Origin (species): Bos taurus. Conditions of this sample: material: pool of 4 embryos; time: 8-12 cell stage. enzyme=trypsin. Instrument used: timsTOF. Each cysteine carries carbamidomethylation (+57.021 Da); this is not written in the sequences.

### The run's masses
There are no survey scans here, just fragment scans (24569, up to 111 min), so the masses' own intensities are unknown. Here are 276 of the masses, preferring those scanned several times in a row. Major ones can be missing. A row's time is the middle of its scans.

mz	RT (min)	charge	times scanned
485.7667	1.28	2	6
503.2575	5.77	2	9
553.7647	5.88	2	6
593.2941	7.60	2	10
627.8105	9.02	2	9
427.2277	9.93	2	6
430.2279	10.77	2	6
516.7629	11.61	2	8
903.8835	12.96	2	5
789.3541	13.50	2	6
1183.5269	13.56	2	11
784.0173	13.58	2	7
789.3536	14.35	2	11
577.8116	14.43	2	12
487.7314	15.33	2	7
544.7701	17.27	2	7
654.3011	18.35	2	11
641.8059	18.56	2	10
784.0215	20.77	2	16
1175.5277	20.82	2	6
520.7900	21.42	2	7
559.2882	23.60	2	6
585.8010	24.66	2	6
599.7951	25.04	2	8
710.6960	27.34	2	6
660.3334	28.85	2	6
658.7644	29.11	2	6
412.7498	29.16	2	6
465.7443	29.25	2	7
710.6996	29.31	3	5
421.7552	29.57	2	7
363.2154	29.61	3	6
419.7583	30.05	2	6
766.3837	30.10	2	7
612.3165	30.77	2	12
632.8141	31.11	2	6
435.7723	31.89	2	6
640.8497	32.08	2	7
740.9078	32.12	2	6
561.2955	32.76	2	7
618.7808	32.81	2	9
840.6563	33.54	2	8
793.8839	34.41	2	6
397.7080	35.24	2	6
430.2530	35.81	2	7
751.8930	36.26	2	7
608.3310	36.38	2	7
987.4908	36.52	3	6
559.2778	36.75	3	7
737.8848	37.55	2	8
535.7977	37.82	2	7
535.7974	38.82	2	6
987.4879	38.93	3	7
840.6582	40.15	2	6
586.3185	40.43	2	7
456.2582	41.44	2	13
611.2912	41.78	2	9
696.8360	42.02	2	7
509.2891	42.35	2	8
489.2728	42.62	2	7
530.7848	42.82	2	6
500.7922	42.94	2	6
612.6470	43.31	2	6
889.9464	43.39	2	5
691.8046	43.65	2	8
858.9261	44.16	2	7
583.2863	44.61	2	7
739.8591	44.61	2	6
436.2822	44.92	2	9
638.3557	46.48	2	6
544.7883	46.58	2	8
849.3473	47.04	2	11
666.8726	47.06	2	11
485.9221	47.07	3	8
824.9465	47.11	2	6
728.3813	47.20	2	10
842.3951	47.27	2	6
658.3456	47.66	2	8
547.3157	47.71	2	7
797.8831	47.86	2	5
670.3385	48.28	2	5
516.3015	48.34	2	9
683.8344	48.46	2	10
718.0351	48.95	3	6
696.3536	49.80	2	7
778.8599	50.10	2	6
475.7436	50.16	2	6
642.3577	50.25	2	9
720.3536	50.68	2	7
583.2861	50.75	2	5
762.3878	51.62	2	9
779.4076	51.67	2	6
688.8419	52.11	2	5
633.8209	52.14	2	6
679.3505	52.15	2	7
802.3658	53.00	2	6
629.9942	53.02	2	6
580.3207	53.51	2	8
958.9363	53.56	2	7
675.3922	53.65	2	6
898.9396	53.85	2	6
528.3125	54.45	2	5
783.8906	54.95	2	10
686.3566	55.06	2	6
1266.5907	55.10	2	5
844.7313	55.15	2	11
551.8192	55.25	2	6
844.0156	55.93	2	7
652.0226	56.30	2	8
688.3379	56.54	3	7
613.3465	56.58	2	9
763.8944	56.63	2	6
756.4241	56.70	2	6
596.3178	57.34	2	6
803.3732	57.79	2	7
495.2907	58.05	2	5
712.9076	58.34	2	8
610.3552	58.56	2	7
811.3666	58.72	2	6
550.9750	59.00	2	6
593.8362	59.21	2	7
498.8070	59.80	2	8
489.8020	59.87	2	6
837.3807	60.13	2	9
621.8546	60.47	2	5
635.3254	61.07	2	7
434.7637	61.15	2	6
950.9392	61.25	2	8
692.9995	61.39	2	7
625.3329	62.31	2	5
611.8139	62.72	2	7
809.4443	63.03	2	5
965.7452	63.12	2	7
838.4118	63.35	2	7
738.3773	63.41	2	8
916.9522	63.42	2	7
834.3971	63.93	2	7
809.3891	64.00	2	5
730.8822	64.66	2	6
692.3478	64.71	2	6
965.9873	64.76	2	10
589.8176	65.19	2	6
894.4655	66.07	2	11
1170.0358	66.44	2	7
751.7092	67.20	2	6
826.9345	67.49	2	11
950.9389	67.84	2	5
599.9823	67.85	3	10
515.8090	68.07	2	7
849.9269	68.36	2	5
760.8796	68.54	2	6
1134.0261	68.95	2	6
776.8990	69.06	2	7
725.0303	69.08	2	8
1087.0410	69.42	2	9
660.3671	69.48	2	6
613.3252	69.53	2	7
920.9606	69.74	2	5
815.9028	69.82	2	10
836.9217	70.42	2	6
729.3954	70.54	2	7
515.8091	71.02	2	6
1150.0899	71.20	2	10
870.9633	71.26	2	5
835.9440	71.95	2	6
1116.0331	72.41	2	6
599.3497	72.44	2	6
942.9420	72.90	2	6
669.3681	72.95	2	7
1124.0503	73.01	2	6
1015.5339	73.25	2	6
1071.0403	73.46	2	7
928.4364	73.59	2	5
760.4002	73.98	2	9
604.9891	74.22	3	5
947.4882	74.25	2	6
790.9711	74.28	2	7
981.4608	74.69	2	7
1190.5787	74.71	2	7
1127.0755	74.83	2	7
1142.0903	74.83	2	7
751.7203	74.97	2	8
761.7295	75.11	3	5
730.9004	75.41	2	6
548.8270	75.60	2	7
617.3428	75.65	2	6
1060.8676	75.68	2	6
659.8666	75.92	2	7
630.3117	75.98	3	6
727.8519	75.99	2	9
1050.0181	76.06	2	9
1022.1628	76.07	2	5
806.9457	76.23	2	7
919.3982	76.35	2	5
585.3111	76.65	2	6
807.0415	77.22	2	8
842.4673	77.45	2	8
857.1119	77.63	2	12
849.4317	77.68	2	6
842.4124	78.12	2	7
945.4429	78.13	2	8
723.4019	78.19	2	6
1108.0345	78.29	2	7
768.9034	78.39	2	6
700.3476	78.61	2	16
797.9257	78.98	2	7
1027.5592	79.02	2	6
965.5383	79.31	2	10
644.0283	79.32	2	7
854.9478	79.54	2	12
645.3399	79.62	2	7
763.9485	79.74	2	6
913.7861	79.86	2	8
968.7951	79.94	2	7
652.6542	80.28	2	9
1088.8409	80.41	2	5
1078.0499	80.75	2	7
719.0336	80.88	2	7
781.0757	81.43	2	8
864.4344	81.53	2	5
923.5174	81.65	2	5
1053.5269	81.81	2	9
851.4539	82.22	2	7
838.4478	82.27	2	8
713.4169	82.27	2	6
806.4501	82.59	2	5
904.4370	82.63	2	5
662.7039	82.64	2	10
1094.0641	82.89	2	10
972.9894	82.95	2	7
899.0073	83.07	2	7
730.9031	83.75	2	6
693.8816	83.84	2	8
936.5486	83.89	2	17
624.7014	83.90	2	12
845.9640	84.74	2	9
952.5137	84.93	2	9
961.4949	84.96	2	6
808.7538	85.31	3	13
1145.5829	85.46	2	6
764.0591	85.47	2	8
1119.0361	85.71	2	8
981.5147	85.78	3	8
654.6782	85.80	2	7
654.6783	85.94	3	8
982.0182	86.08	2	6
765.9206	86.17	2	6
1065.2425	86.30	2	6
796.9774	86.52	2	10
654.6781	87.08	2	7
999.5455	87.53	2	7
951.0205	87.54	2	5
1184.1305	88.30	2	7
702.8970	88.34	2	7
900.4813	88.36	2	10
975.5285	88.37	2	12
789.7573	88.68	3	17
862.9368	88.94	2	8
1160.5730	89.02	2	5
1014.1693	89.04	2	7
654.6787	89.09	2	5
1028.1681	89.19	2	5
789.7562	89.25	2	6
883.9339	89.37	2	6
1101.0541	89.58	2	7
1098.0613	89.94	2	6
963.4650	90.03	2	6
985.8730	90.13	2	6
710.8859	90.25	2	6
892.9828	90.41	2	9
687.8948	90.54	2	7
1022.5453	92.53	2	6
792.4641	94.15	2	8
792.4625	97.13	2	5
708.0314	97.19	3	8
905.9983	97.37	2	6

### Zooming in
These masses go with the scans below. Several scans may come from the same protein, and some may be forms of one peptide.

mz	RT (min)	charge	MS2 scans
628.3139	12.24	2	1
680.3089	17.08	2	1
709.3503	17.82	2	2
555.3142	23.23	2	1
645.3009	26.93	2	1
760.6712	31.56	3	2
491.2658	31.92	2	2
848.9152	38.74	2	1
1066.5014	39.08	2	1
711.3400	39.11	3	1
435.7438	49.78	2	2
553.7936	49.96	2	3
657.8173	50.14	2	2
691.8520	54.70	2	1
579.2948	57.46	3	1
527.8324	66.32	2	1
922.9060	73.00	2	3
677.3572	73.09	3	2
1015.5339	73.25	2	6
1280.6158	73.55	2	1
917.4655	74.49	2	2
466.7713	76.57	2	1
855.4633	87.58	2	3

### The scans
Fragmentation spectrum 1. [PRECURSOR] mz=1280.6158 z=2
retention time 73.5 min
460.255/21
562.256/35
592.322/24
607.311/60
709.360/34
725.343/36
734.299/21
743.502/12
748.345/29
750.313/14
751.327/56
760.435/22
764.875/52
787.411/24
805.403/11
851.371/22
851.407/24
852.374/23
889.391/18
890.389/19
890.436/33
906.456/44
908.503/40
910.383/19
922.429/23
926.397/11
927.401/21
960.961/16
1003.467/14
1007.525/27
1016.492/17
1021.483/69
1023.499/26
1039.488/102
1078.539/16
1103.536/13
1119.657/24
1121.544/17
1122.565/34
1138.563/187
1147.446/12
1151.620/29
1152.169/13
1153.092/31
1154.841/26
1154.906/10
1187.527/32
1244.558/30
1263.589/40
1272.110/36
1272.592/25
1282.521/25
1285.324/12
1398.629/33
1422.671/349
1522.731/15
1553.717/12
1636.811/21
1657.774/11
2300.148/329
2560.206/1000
Peak labels:
- 460.255: y4
- 607.311: y5
- 906.456: y8
- 1007.525: y9
- 1078.539: y10
- 1422.671: y13
- 926.397: b9
- 1039.488: b10
- 1138.563: b11
- 1553.717: b15
- 562.256: b5-18
- 851.371: b8-18
- 1021.483: b10-18
- 1272.110: prec-17^2
- 2560.206: prec
- 852.374: b8-18+i
Proposed peptide: VSEYTSTTGLVPCSATPTTFGDLR
Estimated probability: 90%

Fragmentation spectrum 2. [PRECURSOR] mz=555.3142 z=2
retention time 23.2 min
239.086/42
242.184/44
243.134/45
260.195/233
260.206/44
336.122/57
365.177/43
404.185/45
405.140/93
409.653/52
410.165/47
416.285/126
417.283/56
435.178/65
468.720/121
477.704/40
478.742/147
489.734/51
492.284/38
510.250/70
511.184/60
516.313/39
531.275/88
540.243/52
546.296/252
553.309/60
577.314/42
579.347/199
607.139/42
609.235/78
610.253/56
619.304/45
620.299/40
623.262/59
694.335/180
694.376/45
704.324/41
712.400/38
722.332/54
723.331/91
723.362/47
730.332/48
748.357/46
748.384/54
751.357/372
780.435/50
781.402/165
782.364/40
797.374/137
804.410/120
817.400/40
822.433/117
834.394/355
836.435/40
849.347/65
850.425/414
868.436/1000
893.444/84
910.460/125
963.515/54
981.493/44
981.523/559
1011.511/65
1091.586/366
Peak labels:
- 260.195: y2
- 416.285: y4
- 579.347: y5
- 694.376: y6
- 781.402: y7
- 868.436: y8
- 981.523: y9
- 242.184: b2
- 531.275: b5
- 694.335: b6
- 751.357: b7
- 850.425: b8
- 963.515: b9
- 723.362: a7
- 822.433: a8
- 546.296: prec-18^2
Proposed peptide: KLSSDYGVLK
Estimated probability: 99%

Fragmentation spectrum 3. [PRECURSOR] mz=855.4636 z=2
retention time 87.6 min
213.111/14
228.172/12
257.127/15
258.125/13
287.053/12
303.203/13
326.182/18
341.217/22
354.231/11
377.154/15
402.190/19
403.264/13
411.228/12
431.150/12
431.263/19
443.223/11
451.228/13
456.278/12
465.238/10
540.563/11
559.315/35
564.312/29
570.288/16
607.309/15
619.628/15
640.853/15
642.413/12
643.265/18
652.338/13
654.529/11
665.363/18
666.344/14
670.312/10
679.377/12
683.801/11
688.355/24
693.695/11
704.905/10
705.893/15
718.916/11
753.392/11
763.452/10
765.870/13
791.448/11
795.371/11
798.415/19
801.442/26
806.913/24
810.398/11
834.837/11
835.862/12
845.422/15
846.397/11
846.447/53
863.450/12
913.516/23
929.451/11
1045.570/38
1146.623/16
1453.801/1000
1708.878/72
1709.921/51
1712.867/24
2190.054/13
Peak labels:
- 303.203: y3
- 431.263: y5
- 559.315: y7
- 688.355: y8
- 801.442: y9
- 1045.570: y11
- 1146.623: y12
- 1453.801: y15
- 791.448: y17^2
- 257.127: b4
- 451.228: b6
- 564.312: b7
- 665.363: b8
- 846.447: prec-18^2
- 1709.921: prec
Proposed peptide: GAGAPPLTMLLEGAAGVGK
Estimated probability: 99%

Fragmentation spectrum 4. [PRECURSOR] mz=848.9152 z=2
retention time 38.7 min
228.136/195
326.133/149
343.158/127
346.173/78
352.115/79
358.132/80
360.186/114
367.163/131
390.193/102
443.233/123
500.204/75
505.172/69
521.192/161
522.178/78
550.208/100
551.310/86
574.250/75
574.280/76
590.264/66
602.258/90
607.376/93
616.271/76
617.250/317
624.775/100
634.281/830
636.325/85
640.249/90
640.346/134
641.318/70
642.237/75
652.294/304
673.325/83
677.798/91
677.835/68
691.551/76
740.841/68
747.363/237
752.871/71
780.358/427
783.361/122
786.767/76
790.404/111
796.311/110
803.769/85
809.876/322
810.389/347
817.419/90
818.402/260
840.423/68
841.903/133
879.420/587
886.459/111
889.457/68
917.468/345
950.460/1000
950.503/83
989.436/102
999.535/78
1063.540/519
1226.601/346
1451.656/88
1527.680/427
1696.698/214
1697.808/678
Peak labels:
- 652.294: y6
- 780.358: y7
- 879.420: y8
- 950.460: y9
- 1063.540: y10
- 1226.601: y11
- 677.835: y12^2
- 228.136: b2
- 343.158: b3
- 634.281: b5
- 747.363: b6
- 818.402: b7
- 917.468: b8
- 886.459: y9-64
- 999.535: y10-64
- 783.361: y14-18^2
- 326.133: b3-17
- 616.271: b5-18
- 617.250: b5-17
- 790.404: a7
- 358.132: int. NDQ
Proposed peptide: INDQYIAVQGAEM(+15.99)TK
Estimated probability: 99%

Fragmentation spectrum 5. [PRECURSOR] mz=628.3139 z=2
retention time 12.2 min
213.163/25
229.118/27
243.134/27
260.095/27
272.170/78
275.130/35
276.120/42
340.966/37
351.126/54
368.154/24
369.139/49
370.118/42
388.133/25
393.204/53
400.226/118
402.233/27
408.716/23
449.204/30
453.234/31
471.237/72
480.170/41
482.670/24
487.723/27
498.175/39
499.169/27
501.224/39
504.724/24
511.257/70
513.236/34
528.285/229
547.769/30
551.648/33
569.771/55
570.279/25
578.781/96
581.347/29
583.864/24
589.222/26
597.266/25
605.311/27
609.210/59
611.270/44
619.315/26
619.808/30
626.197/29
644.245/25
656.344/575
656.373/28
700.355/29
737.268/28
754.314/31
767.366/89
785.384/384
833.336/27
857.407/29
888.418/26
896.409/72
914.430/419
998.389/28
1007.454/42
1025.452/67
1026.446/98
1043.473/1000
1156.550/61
Peak labels:
- 272.170: y2
- 400.226: y3
- 528.285: y4
- 656.344: y5
- 785.384: y6
- 393.204: y6^2
- 914.430: y7
- 1043.473: y8
- 1156.550: y9
- 578.781: y9^2
- 213.163: b2
- 471.237: b4
- 511.257: y4-17
- 767.366: y6-18
- 896.409: y7-18
- 449.204: y7-17^2
- 1025.452: y8-18
- 1026.446: y8-17
- 513.236: y8-18^2
- 569.771: y9-18^2
- 453.234: b4-18
- 619.315: prec-18^2
- 619.808: prec-17^2
- 243.134: int. LE
- 388.133: int. EEE
Proposed peptide: VLEEEQQQPR
Estimated probability: 99%

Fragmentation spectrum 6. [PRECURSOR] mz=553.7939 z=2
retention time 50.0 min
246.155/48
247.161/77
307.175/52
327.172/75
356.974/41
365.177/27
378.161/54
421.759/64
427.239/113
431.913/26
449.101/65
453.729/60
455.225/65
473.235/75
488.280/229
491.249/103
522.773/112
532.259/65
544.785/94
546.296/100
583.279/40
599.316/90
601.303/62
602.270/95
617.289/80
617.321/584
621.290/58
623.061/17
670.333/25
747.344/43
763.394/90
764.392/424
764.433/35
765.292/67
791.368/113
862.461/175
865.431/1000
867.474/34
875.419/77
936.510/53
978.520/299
Peak labels:
- 246.155: y2
- 488.280: y4
- 617.321: y5
- 764.392: y6
- 865.431: y7
- 978.520: y8
- 599.316: y5-18
- 473.235: b4-17
- 544.785: prec-18^2
- 378.161: int. TFE
- 491.249: int. LTFE
Proposed peptide: QLTFEEIAR
Estimated probability: 99%

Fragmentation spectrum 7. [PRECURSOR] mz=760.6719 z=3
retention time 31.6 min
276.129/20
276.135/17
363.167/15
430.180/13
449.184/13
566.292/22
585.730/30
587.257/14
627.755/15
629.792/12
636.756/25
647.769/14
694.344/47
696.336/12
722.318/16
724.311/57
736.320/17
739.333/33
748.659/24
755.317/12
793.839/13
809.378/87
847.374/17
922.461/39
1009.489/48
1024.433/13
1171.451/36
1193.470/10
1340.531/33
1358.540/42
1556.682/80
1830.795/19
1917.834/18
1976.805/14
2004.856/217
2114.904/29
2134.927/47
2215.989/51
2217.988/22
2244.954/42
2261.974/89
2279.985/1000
Peak labels:
- 566.292: y4
- 694.344: y5
- 809.378: y6
- 922.461: y7
- 1009.489: y8
- 1556.682: y13
- 847.374: y14^2
- 1830.795: y15
- 1917.834: y16
- 2004.856: y17
- 276.135: b2
- 363.167: b3
- 587.257: b5
- 724.311: b6
- 585.730: b10^2
- 1358.540: b12
- 736.320: b13^2
- 793.839: b14^2
- 2114.904: y18-18
- 627.755: b11-17^2
- 1340.531: b12-18
- 739.333: prec-64^3
- 2279.985: prec
Proposed peptide: FQSSHHPSDM(+15.99)TSLDQYVER
Estimated probability: 99%

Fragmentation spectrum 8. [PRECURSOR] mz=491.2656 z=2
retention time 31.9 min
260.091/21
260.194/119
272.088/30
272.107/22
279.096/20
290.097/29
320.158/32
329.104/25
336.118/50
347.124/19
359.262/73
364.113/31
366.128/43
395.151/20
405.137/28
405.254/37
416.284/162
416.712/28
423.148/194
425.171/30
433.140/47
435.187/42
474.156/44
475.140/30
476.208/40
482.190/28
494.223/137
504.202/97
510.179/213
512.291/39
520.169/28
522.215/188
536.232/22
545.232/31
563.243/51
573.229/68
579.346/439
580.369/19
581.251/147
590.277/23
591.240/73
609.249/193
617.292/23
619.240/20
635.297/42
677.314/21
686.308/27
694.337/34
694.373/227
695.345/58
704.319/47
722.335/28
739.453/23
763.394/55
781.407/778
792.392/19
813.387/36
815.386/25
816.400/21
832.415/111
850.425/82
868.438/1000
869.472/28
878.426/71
Against scan 2, the neutral mass is about 128.10 Da lighter. Shared peaks include that scan's y2, y4, y5, y6, y7 and y8. Moved by the same mass: that scan's b8 to 722.335 (b7 here).
Peak labels:
- 260.194: y2
- 359.262: y3
- 416.284: y4
- 579.346: y5
- 694.373: y6
- 781.407: y7
- 868.438: y8
- 722.335: b7
- 763.394: y7-18
- 850.425: y8-18
- 704.319: b7-18
- 694.337: a7
- 272.088: int. SSD-18
- 279.096: int. DY
- 290.097: int. SSD
- 320.158: int. YGV
- 336.118: int. DYG
- 366.128: int. SDY
- 423.148: int. SDYG
- 435.187: int. DYGV
Proposed peptide: LSSDYGVLK
Estimated probability: 99%

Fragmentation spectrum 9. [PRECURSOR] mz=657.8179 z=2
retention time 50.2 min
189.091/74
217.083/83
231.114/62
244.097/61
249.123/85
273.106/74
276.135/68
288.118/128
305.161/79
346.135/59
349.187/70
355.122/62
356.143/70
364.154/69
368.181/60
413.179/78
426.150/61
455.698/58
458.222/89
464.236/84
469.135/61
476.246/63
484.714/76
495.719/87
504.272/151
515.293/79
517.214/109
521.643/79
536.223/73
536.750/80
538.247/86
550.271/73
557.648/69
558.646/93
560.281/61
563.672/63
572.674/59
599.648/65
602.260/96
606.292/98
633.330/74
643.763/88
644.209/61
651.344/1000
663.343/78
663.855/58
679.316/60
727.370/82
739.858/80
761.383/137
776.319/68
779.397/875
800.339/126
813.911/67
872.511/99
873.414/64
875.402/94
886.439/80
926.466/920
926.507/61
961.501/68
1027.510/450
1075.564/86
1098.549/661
Peak labels:
- 504.272: y4
- 651.344: y5
- 779.397: y6
- 926.466: y7
- 1027.510: y8
- 1098.549: y9
- 217.083: b2
- 288.118: b3
- 536.223: b5
- 633.330: y5-18
- 761.383: y6-18
- 249.123: int. TF
- 476.246: int. QFTV
Proposed peptide: SEATFQFTVER
Estimated probability: 99%

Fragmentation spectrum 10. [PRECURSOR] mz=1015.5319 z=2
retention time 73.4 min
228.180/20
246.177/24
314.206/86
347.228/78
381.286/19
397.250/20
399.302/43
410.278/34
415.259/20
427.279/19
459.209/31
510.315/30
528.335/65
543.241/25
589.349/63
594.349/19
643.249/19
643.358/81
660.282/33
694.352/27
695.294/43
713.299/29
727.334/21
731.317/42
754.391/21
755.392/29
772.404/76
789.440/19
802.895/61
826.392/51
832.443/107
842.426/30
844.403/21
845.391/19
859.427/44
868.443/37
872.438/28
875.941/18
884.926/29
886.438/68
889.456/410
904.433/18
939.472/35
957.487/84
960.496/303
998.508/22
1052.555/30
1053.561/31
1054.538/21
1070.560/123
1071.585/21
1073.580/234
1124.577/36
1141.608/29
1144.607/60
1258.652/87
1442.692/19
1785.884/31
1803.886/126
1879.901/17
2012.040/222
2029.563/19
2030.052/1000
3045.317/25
Peak labels:
- 246.177: y2
- 347.228: y3
- 589.349: y5
- 832.443: y7
- 889.456: y8
- 960.496: y9
- 1073.580: y10
- 1144.607: y11
- 1258.652: y12
- 694.352: y13^2
- 1803.886: y17
- 314.206: b3
- 528.335: b5
- 643.358: b6
- 772.404: b7
- 886.438: b8
- 957.487: b9
- 1070.560: b10
- 1141.608: b11
- 872.438: y8-17
- 1785.884: y17-18
- 754.391: b7-18
- 868.443: b8-18
- 939.472: b9-18
- 1052.555: b10-18
- 1053.561: b10-17
- 1124.577: b11-17
- 2030.052: prec
- 459.209: int. LTDE
Proposed peptide: LISLTDENALAGNEELTVK
Estimated probability: 99%

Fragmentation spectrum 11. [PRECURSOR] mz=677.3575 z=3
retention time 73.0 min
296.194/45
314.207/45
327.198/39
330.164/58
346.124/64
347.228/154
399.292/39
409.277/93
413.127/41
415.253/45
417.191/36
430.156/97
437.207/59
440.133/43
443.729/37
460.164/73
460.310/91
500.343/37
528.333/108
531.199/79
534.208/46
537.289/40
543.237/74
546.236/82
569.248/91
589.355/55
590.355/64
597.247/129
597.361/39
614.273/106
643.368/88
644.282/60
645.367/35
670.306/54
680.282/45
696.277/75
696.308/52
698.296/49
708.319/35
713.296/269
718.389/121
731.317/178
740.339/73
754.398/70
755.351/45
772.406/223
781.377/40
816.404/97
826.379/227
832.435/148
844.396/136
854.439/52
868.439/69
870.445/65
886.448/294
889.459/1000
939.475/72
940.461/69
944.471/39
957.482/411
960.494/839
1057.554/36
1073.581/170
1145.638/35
Same neutral mass as scan 10, in a different charge state and at about the same time. The peaks in common include scan 10's b8, b9, y3, y5, y7, y8, y9 and y10.
Peak labels:
- 347.228: y3
- 460.310: y4
- 589.355: y5
- 718.389: y6
- 832.435: y7
- 889.459: y8
- 960.494: y9
- 1073.581: y10
- 537.289: y10^2
- 314.207: b3
- 528.333: b5
- 643.368: b6
- 772.406: b7
- 886.448: b8
- 957.482: b9
- 296.194: b3-18
- 409.277: b4-18
- 754.398: b7-18
- 868.439: b8-18
- 939.475: b9-18
- 940.461: b9-17
- 500.343: a5
- 330.164: int. LTD
- 346.124: int. TDE
- 415.253: int. ISLT
- 430.156: int. DENA
- 460.164: int. TDEN
Proposed peptide: LISLTDENALAGNEELTVK
Estimated probability: 99%

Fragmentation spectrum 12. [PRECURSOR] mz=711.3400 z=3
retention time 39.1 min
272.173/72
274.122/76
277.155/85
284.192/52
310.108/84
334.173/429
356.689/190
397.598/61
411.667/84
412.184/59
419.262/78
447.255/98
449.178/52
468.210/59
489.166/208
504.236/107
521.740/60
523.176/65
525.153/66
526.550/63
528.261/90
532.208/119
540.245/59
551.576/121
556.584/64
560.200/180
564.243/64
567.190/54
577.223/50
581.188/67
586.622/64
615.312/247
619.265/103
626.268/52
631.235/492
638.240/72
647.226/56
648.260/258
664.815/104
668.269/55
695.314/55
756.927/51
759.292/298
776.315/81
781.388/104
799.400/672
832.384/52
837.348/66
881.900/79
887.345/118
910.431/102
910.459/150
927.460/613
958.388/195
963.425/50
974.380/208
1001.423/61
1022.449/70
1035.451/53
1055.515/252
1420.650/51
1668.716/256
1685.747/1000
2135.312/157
Peak labels:
- 272.173: y2
- 615.312: y5
- 356.689: y6^2
- 799.400: y7
- 927.460: y8
- 1055.515: y9
- 528.261: y9^2
- 1685.747: y15
- 334.173: b3
- 447.255: b4
- 1420.650: b13
- 781.388: y7-18
- 910.431: y8-17
- 1668.716: y15-17
- 419.262: a4
- 277.155: int. YI
- 560.200: int. PDEM(+15.99)A
- 631.235: int. PDEM(+15.99)AA
Proposed peptide: VAYIPDEM(+15.99)AAQQSPSQQPR
Estimated probability: 90%

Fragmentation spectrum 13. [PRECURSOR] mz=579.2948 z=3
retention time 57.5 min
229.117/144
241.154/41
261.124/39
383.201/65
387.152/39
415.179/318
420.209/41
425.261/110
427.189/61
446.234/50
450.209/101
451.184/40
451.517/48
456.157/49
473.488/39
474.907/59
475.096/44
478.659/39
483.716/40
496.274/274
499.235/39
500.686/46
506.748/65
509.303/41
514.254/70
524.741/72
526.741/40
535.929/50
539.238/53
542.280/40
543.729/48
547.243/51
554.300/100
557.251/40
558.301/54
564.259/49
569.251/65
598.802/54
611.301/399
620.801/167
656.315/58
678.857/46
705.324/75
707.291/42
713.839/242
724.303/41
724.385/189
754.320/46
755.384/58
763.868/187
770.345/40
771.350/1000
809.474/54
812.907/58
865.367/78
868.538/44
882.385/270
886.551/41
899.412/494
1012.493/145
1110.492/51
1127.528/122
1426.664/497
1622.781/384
Peak labels:
- 425.261: y3
- 554.300: y4
- 771.350: y6
- 899.412: y7
- 450.209: y7^2
- 1012.493: y8
- 506.748: y8^2
- 1127.528: y9
- 564.259: y9^2
- 620.801: y10^2
- 1426.664: y12
- 713.839: y12^2
- 1622.781: y14
- 496.274: b5
- 724.385: b7
- 754.320: y6-17
- 882.385: y7-17
- 1110.492: y9-17
- 705.324: y12-17^2
- 229.117: int. DL
- 415.179: int. ADLD
- 611.301: int. PVADLD
Proposed peptide: LPVADLDIQGCEHLR
Estimated probability: 99%

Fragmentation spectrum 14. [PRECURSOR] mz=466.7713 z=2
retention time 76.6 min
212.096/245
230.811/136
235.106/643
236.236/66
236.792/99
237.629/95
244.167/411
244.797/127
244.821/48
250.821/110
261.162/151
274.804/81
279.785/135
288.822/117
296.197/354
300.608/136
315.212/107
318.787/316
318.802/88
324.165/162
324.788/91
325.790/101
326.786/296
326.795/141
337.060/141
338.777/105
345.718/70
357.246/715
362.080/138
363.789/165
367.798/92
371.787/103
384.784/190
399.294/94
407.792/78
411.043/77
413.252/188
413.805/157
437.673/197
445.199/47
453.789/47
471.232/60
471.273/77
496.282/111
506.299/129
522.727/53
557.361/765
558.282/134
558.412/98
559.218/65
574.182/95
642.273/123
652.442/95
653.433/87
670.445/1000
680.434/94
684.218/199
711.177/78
Peak labels:
- 244.167: y2
- 357.246: y3
- 557.361: y5
- 670.445: y6
- 652.442: y6-18
- 653.433: y6-17
- 445.199: b4-18
- 558.282: b5-18
- 235.106: a2
Proposed peptide: DFISLLPK
Estimated probability: 90%

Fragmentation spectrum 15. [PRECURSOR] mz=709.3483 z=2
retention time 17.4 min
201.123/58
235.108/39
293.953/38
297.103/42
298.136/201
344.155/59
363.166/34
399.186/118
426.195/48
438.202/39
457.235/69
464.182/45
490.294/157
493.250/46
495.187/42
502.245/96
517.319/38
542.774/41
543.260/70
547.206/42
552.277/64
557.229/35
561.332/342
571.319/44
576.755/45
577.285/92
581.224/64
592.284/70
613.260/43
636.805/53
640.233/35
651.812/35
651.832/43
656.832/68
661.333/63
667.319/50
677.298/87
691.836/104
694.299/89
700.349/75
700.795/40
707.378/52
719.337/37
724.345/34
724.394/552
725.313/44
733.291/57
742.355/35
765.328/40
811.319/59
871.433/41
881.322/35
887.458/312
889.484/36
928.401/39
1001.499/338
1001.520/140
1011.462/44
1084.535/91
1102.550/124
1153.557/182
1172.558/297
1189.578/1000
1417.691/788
Peak labels:
- 490.294: y4
- 561.332: y5
- 724.394: y6
- 887.458: y7
- 1001.499: y8
- 1102.550: y9
- 1189.578: y10
- 651.832: y11^2
- 694.299: b6
- 928.401: b8
- 1084.535: y9-18
- 542.774: y9-18^2
- 543.260: y9-17^2
- 1172.558: y10-17
- 298.136: b3-18
- 399.186: b4-18
- 201.123: a2
- 700.349: prec-18^2
- 1417.691: prec
- 235.108: int. YA
Proposed peptide: DISTNYYASQKK
Estimated probability: 99%

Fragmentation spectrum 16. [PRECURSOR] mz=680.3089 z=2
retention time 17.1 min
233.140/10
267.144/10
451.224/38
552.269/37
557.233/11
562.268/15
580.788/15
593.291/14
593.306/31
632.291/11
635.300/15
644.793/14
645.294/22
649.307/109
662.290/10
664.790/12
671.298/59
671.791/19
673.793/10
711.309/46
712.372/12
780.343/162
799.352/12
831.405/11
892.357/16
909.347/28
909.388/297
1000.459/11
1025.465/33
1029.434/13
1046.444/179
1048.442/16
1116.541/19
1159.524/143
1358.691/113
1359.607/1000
Peak labels:
- 562.268: y4
- 649.307: y5
- 780.343: y6
- 909.388: y7
- 1046.444: y8
- 1159.524: y9
- 644.793: y10^2
- 451.224: b4
- 711.309: b6
- 1025.465: b9
- 892.357: y7-17
- 671.298: prec-18^2
- 671.791: prec-17^2
- 1359.607: prec
- 645.294: y10^2+i
Proposed peptide: AELHEMSQVCR
Estimated probability: 99%

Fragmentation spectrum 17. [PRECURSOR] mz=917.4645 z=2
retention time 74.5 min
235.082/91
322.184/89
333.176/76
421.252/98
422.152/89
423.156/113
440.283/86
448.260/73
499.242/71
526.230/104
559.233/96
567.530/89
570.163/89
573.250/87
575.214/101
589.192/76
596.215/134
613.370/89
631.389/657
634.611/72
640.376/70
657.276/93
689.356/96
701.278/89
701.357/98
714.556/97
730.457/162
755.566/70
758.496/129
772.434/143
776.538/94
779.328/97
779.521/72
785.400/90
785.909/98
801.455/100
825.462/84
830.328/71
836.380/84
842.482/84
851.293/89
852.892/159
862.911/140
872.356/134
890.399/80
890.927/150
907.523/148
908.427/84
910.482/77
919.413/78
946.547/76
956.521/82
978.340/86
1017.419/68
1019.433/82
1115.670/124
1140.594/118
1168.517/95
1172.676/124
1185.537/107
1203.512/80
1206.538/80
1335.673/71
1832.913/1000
Peak labels:
- 322.184: y2
- 421.252: y3
- 631.389: y5
- 730.457: y6
- 1115.670: y10
- 1172.676: y11
- 785.400: y14^2
- 575.214: b4
- 1017.419: b9
- 1203.512: b11
- 1185.537: b11-18
Proposed peptide: TYYM(+15.99)SGGLQSVPIVFR
Estimated probability: 99%

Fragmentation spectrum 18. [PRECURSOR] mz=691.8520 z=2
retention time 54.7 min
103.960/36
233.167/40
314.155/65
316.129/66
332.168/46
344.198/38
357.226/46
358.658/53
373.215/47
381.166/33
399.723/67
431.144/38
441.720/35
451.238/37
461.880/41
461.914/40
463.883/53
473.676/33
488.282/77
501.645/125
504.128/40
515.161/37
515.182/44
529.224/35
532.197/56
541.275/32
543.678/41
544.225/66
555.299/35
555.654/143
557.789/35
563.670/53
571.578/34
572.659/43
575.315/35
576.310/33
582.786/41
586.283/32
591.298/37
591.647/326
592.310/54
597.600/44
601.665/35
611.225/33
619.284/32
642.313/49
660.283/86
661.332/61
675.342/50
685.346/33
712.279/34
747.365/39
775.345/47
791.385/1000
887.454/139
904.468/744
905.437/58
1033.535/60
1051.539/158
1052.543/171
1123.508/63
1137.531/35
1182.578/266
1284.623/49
Peak labels:
- 488.282: y4
- 575.315: y5
- 791.385: y7
- 904.468: y8
- 1051.539: y9
- 1182.578: y10
- 642.313: y11^2
- 332.168: b3
- 592.310: b5
- 1123.508: b10
- 887.454: y8-17
- 1033.535: y9-18
- 582.786: y10-18^2
- 314.155: b3-18
- 675.342: b6-18
- 1052.543: y9+i
Proposed peptide: VTMFLTDSNNIK
Estimated probability: 99%

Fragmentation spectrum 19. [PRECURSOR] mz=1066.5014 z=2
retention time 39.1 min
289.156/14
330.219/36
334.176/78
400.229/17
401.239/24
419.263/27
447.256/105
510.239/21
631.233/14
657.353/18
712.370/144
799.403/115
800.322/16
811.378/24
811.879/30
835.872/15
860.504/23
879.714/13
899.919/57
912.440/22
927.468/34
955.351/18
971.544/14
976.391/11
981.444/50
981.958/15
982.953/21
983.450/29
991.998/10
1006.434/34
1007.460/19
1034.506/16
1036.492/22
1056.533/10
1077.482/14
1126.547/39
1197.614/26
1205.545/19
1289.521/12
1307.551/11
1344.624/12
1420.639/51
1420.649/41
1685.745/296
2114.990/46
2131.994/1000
The same neutral mass as scan 12, at another charge and at about the same time. Recurring here: that scan's b3, b4, b13, y7, y8 and y15.
Peak labels:
- 400.229: y3
- 712.370: y6
- 799.403: y7
- 927.468: y8
- 1126.547: y10
- 1344.624: y12
- 1685.745: y15
- 899.919: y16^2
- 981.444: y17^2
- 334.176: b3
- 447.256: b4
- 1077.482: b10
- 1205.545: b11
- 1420.639: b13
- 419.263: a4
- 1034.506: prec-64^2
- 2131.994: prec
- 631.233: int. PDEM(+15.99)AA
Proposed peptide: VAYIPDEM(+15.99)AAQQSPSQQPR
Estimated probability: 99%

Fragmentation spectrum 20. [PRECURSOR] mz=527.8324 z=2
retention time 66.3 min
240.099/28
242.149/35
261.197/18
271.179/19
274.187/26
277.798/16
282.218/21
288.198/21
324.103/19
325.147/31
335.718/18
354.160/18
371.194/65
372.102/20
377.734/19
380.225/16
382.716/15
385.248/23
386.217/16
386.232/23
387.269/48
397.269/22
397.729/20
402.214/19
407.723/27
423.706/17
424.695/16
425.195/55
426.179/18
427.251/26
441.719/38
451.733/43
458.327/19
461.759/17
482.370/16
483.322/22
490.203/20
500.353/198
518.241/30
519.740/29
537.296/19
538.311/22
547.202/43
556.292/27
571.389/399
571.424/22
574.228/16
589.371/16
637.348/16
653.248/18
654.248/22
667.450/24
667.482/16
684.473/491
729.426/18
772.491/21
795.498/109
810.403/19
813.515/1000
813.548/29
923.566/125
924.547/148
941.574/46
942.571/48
Peak labels:
- 288.198: y2
- 387.269: y3
- 500.353: y4
- 571.389: y5
- 684.473: y6
- 813.515: y7
- 941.574: y8
- 242.149: b2
- 371.194: b3
- 483.322: y4-17
- 667.450: y6-17
- 795.498: y7-18
- 923.566: y8-18
- 924.547: y8-17
- 354.160: b3-17
- 537.296: b5-18
- 427.251: int. ELAL
- 942.571: y8+i
Proposed peptide: LQELALVLR
Estimated probability: 99%

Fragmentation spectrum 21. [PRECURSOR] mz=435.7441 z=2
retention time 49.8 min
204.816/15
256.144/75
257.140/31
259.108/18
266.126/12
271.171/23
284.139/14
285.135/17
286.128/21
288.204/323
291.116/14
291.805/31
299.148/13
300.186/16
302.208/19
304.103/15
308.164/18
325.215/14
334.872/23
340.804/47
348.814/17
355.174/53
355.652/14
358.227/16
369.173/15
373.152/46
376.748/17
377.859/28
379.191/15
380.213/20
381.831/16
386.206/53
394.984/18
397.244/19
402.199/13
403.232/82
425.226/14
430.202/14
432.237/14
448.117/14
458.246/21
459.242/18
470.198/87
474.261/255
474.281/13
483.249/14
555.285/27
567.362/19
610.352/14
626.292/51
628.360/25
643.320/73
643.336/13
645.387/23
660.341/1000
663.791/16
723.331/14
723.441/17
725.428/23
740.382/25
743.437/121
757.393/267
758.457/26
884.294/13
Peak labels:
- 288.204: y2
- 403.232: y3
- 474.261: y4
- 660.341: y5
- 757.393: y6
- 271.171: y2-17
- 386.206: y3-17
- 643.320: y5-17
- 740.382: y6-17
- 256.144: int. PW-28
- 284.139: int. PW
- 355.174: int. PWA
- 470.198: int. PWAD
Proposed peptide: IPWADLR
Estimated probability: 99%

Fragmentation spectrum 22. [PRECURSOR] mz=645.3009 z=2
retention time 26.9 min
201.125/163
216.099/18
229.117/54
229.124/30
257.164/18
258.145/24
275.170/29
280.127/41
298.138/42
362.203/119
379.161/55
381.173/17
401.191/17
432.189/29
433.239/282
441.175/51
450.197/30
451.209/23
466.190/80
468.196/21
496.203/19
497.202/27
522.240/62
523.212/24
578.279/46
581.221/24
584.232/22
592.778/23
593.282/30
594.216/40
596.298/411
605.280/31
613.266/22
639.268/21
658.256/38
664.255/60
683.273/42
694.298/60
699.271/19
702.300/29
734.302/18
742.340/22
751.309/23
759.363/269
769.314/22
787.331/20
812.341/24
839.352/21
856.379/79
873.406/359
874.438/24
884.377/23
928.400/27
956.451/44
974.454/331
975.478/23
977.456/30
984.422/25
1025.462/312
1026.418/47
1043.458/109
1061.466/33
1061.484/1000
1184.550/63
Relative to scan 15, this peptide measures about 128.09 Da lighter. The peaks in common include that scan's b6 and b8. Shifted by that mass: that scan's y4 to 362.203 (y3 here), y5 to 433.239 (y4 here), y6 to 596.298 (y5 here), y7 to 759.363 (y6 here), y8 to 873.406 (y7 here).
Peak labels:
- 275.170: y2
- 362.203: y3
- 433.239: y4
- 596.298: y5
- 759.363: y6
- 873.406: y7
- 974.454: y8
- 1061.484: y9
- 229.117: b2
- 694.298: b6
- 928.400: b8
- 258.145: y2-17
- 742.340: y6-17
- 856.379: y7-17
- 956.451: y8-18
- 522.240: y9-18^2
- 298.138: b3-18
- 839.352: b7-18
- 201.125: a2
- 216.099: int. TN
- 379.161: int. TNY
- 441.175: int. NYY
- 450.197: int. YASQ
- 466.190: int. STNY
Proposed peptide: DISTNYYASQK
Estimated probability: 99%

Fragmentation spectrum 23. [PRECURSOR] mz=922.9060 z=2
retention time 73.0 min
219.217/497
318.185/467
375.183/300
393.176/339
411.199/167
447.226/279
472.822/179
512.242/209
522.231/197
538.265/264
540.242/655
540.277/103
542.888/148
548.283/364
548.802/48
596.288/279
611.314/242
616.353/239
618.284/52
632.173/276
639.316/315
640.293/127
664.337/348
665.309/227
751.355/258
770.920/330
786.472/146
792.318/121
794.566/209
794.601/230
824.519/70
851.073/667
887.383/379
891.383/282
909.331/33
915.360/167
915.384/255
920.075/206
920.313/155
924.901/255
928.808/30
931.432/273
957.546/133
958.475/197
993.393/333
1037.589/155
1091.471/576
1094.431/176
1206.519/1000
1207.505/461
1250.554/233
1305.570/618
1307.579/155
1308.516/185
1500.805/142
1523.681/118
Peak labels:
- 1091.471: y9
- 1206.519: y10
- 1305.570: y11
- 1523.681: y13
- 393.176: b4
- 540.242: b5
- 639.316: b6
- 522.231: b5-18
- 611.314: a6
Proposed peptide: TGYAFVDCPDDSWALK
Estimated probability: 90%

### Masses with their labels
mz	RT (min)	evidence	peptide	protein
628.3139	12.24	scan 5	VLEEEQQQPR	FBXW7
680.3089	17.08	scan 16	AELHEMSQVCR	NLRP13
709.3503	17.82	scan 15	DISTNYYASQKK	HSP90B1
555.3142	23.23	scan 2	KLSSDYGVLK	PRDX2
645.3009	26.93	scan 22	DISTNYYASQK	HSP90B1
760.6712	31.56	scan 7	FQSSHHPSDM(+15.99)TSLDQYVER	HSP90B1
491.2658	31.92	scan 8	LSSDYGVLK	PRDX2
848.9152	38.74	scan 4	INDQYIAVQGAEM(+15.99)TK	TMEM168
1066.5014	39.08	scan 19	VAYIPDEM(+15.99)AAQQSPSQQPR	IGF2BP3
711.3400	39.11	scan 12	VAYIPDEM(+15.99)AAQQSPSQQPR	IGF2BP3
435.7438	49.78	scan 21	IPWADLR	NLRP13
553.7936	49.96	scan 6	QLTFEEIAR	PSMD13
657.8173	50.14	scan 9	SEATFQFTVER	USP7
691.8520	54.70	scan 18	VTMFLTDSNNIK	KARS1
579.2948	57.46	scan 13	LPVADLDIQGCEHLR	NLRP13
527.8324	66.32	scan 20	LQELALVLR	TMEM120A
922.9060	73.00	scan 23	TGYAFVDCPDDSWALK	IGF2BP3
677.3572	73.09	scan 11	LISLTDENALAGNEELTVK	HSP90B1
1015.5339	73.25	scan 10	LISLTDENALAGNEELTVK	HSP90B1
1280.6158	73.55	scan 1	VSEYTSTTGLVPCSATPTTFGDLR	FBXW7
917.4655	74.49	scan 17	TYYM(+15.99)SGGLQSVPIVFR	PDHB
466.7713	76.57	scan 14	DFISLLPK	FBXW7
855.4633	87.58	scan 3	GAGAPPLTMLLEGAAGVGK	NLRP13

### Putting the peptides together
- Scans 1, 5 and 14: 3 peptides of F-box/WD repeat-containing protein 7 (FBXW7, F1MNN4). These scans cover residues 36-45, 189-212 and 278-285 of its 706 residues.
- Scans 2 and 8: 2 peptides of Peroxiredoxin-2 (PRDX2, Q9BGI3). These scans cover residues 111-120 of its 199 residues.
- Scans 3, 13, 16 and 21: 4 peptides of NLR family pyrin domain containing 13 (NLRP13, G3MYV6). These scans cover residues 49-55, 97-107, 171-189 and 602-616 of its 1089 residues.
- Scans 7, 10, 11, 15 and 22: 4 peptides of Endoplasmin (HSP90B1, Q95M18). These scans cover residues 117-135, 512-530 and 672-683 of its 804 residues.
- Scans 12, 19 and 23: 2 peptides of Insulin like growth factor 2 mRNA binding protein 3 (IGF2BP3, A0AAA9S0Y0). These scans cover residues 64-79 and 178-196 of its 607 residues.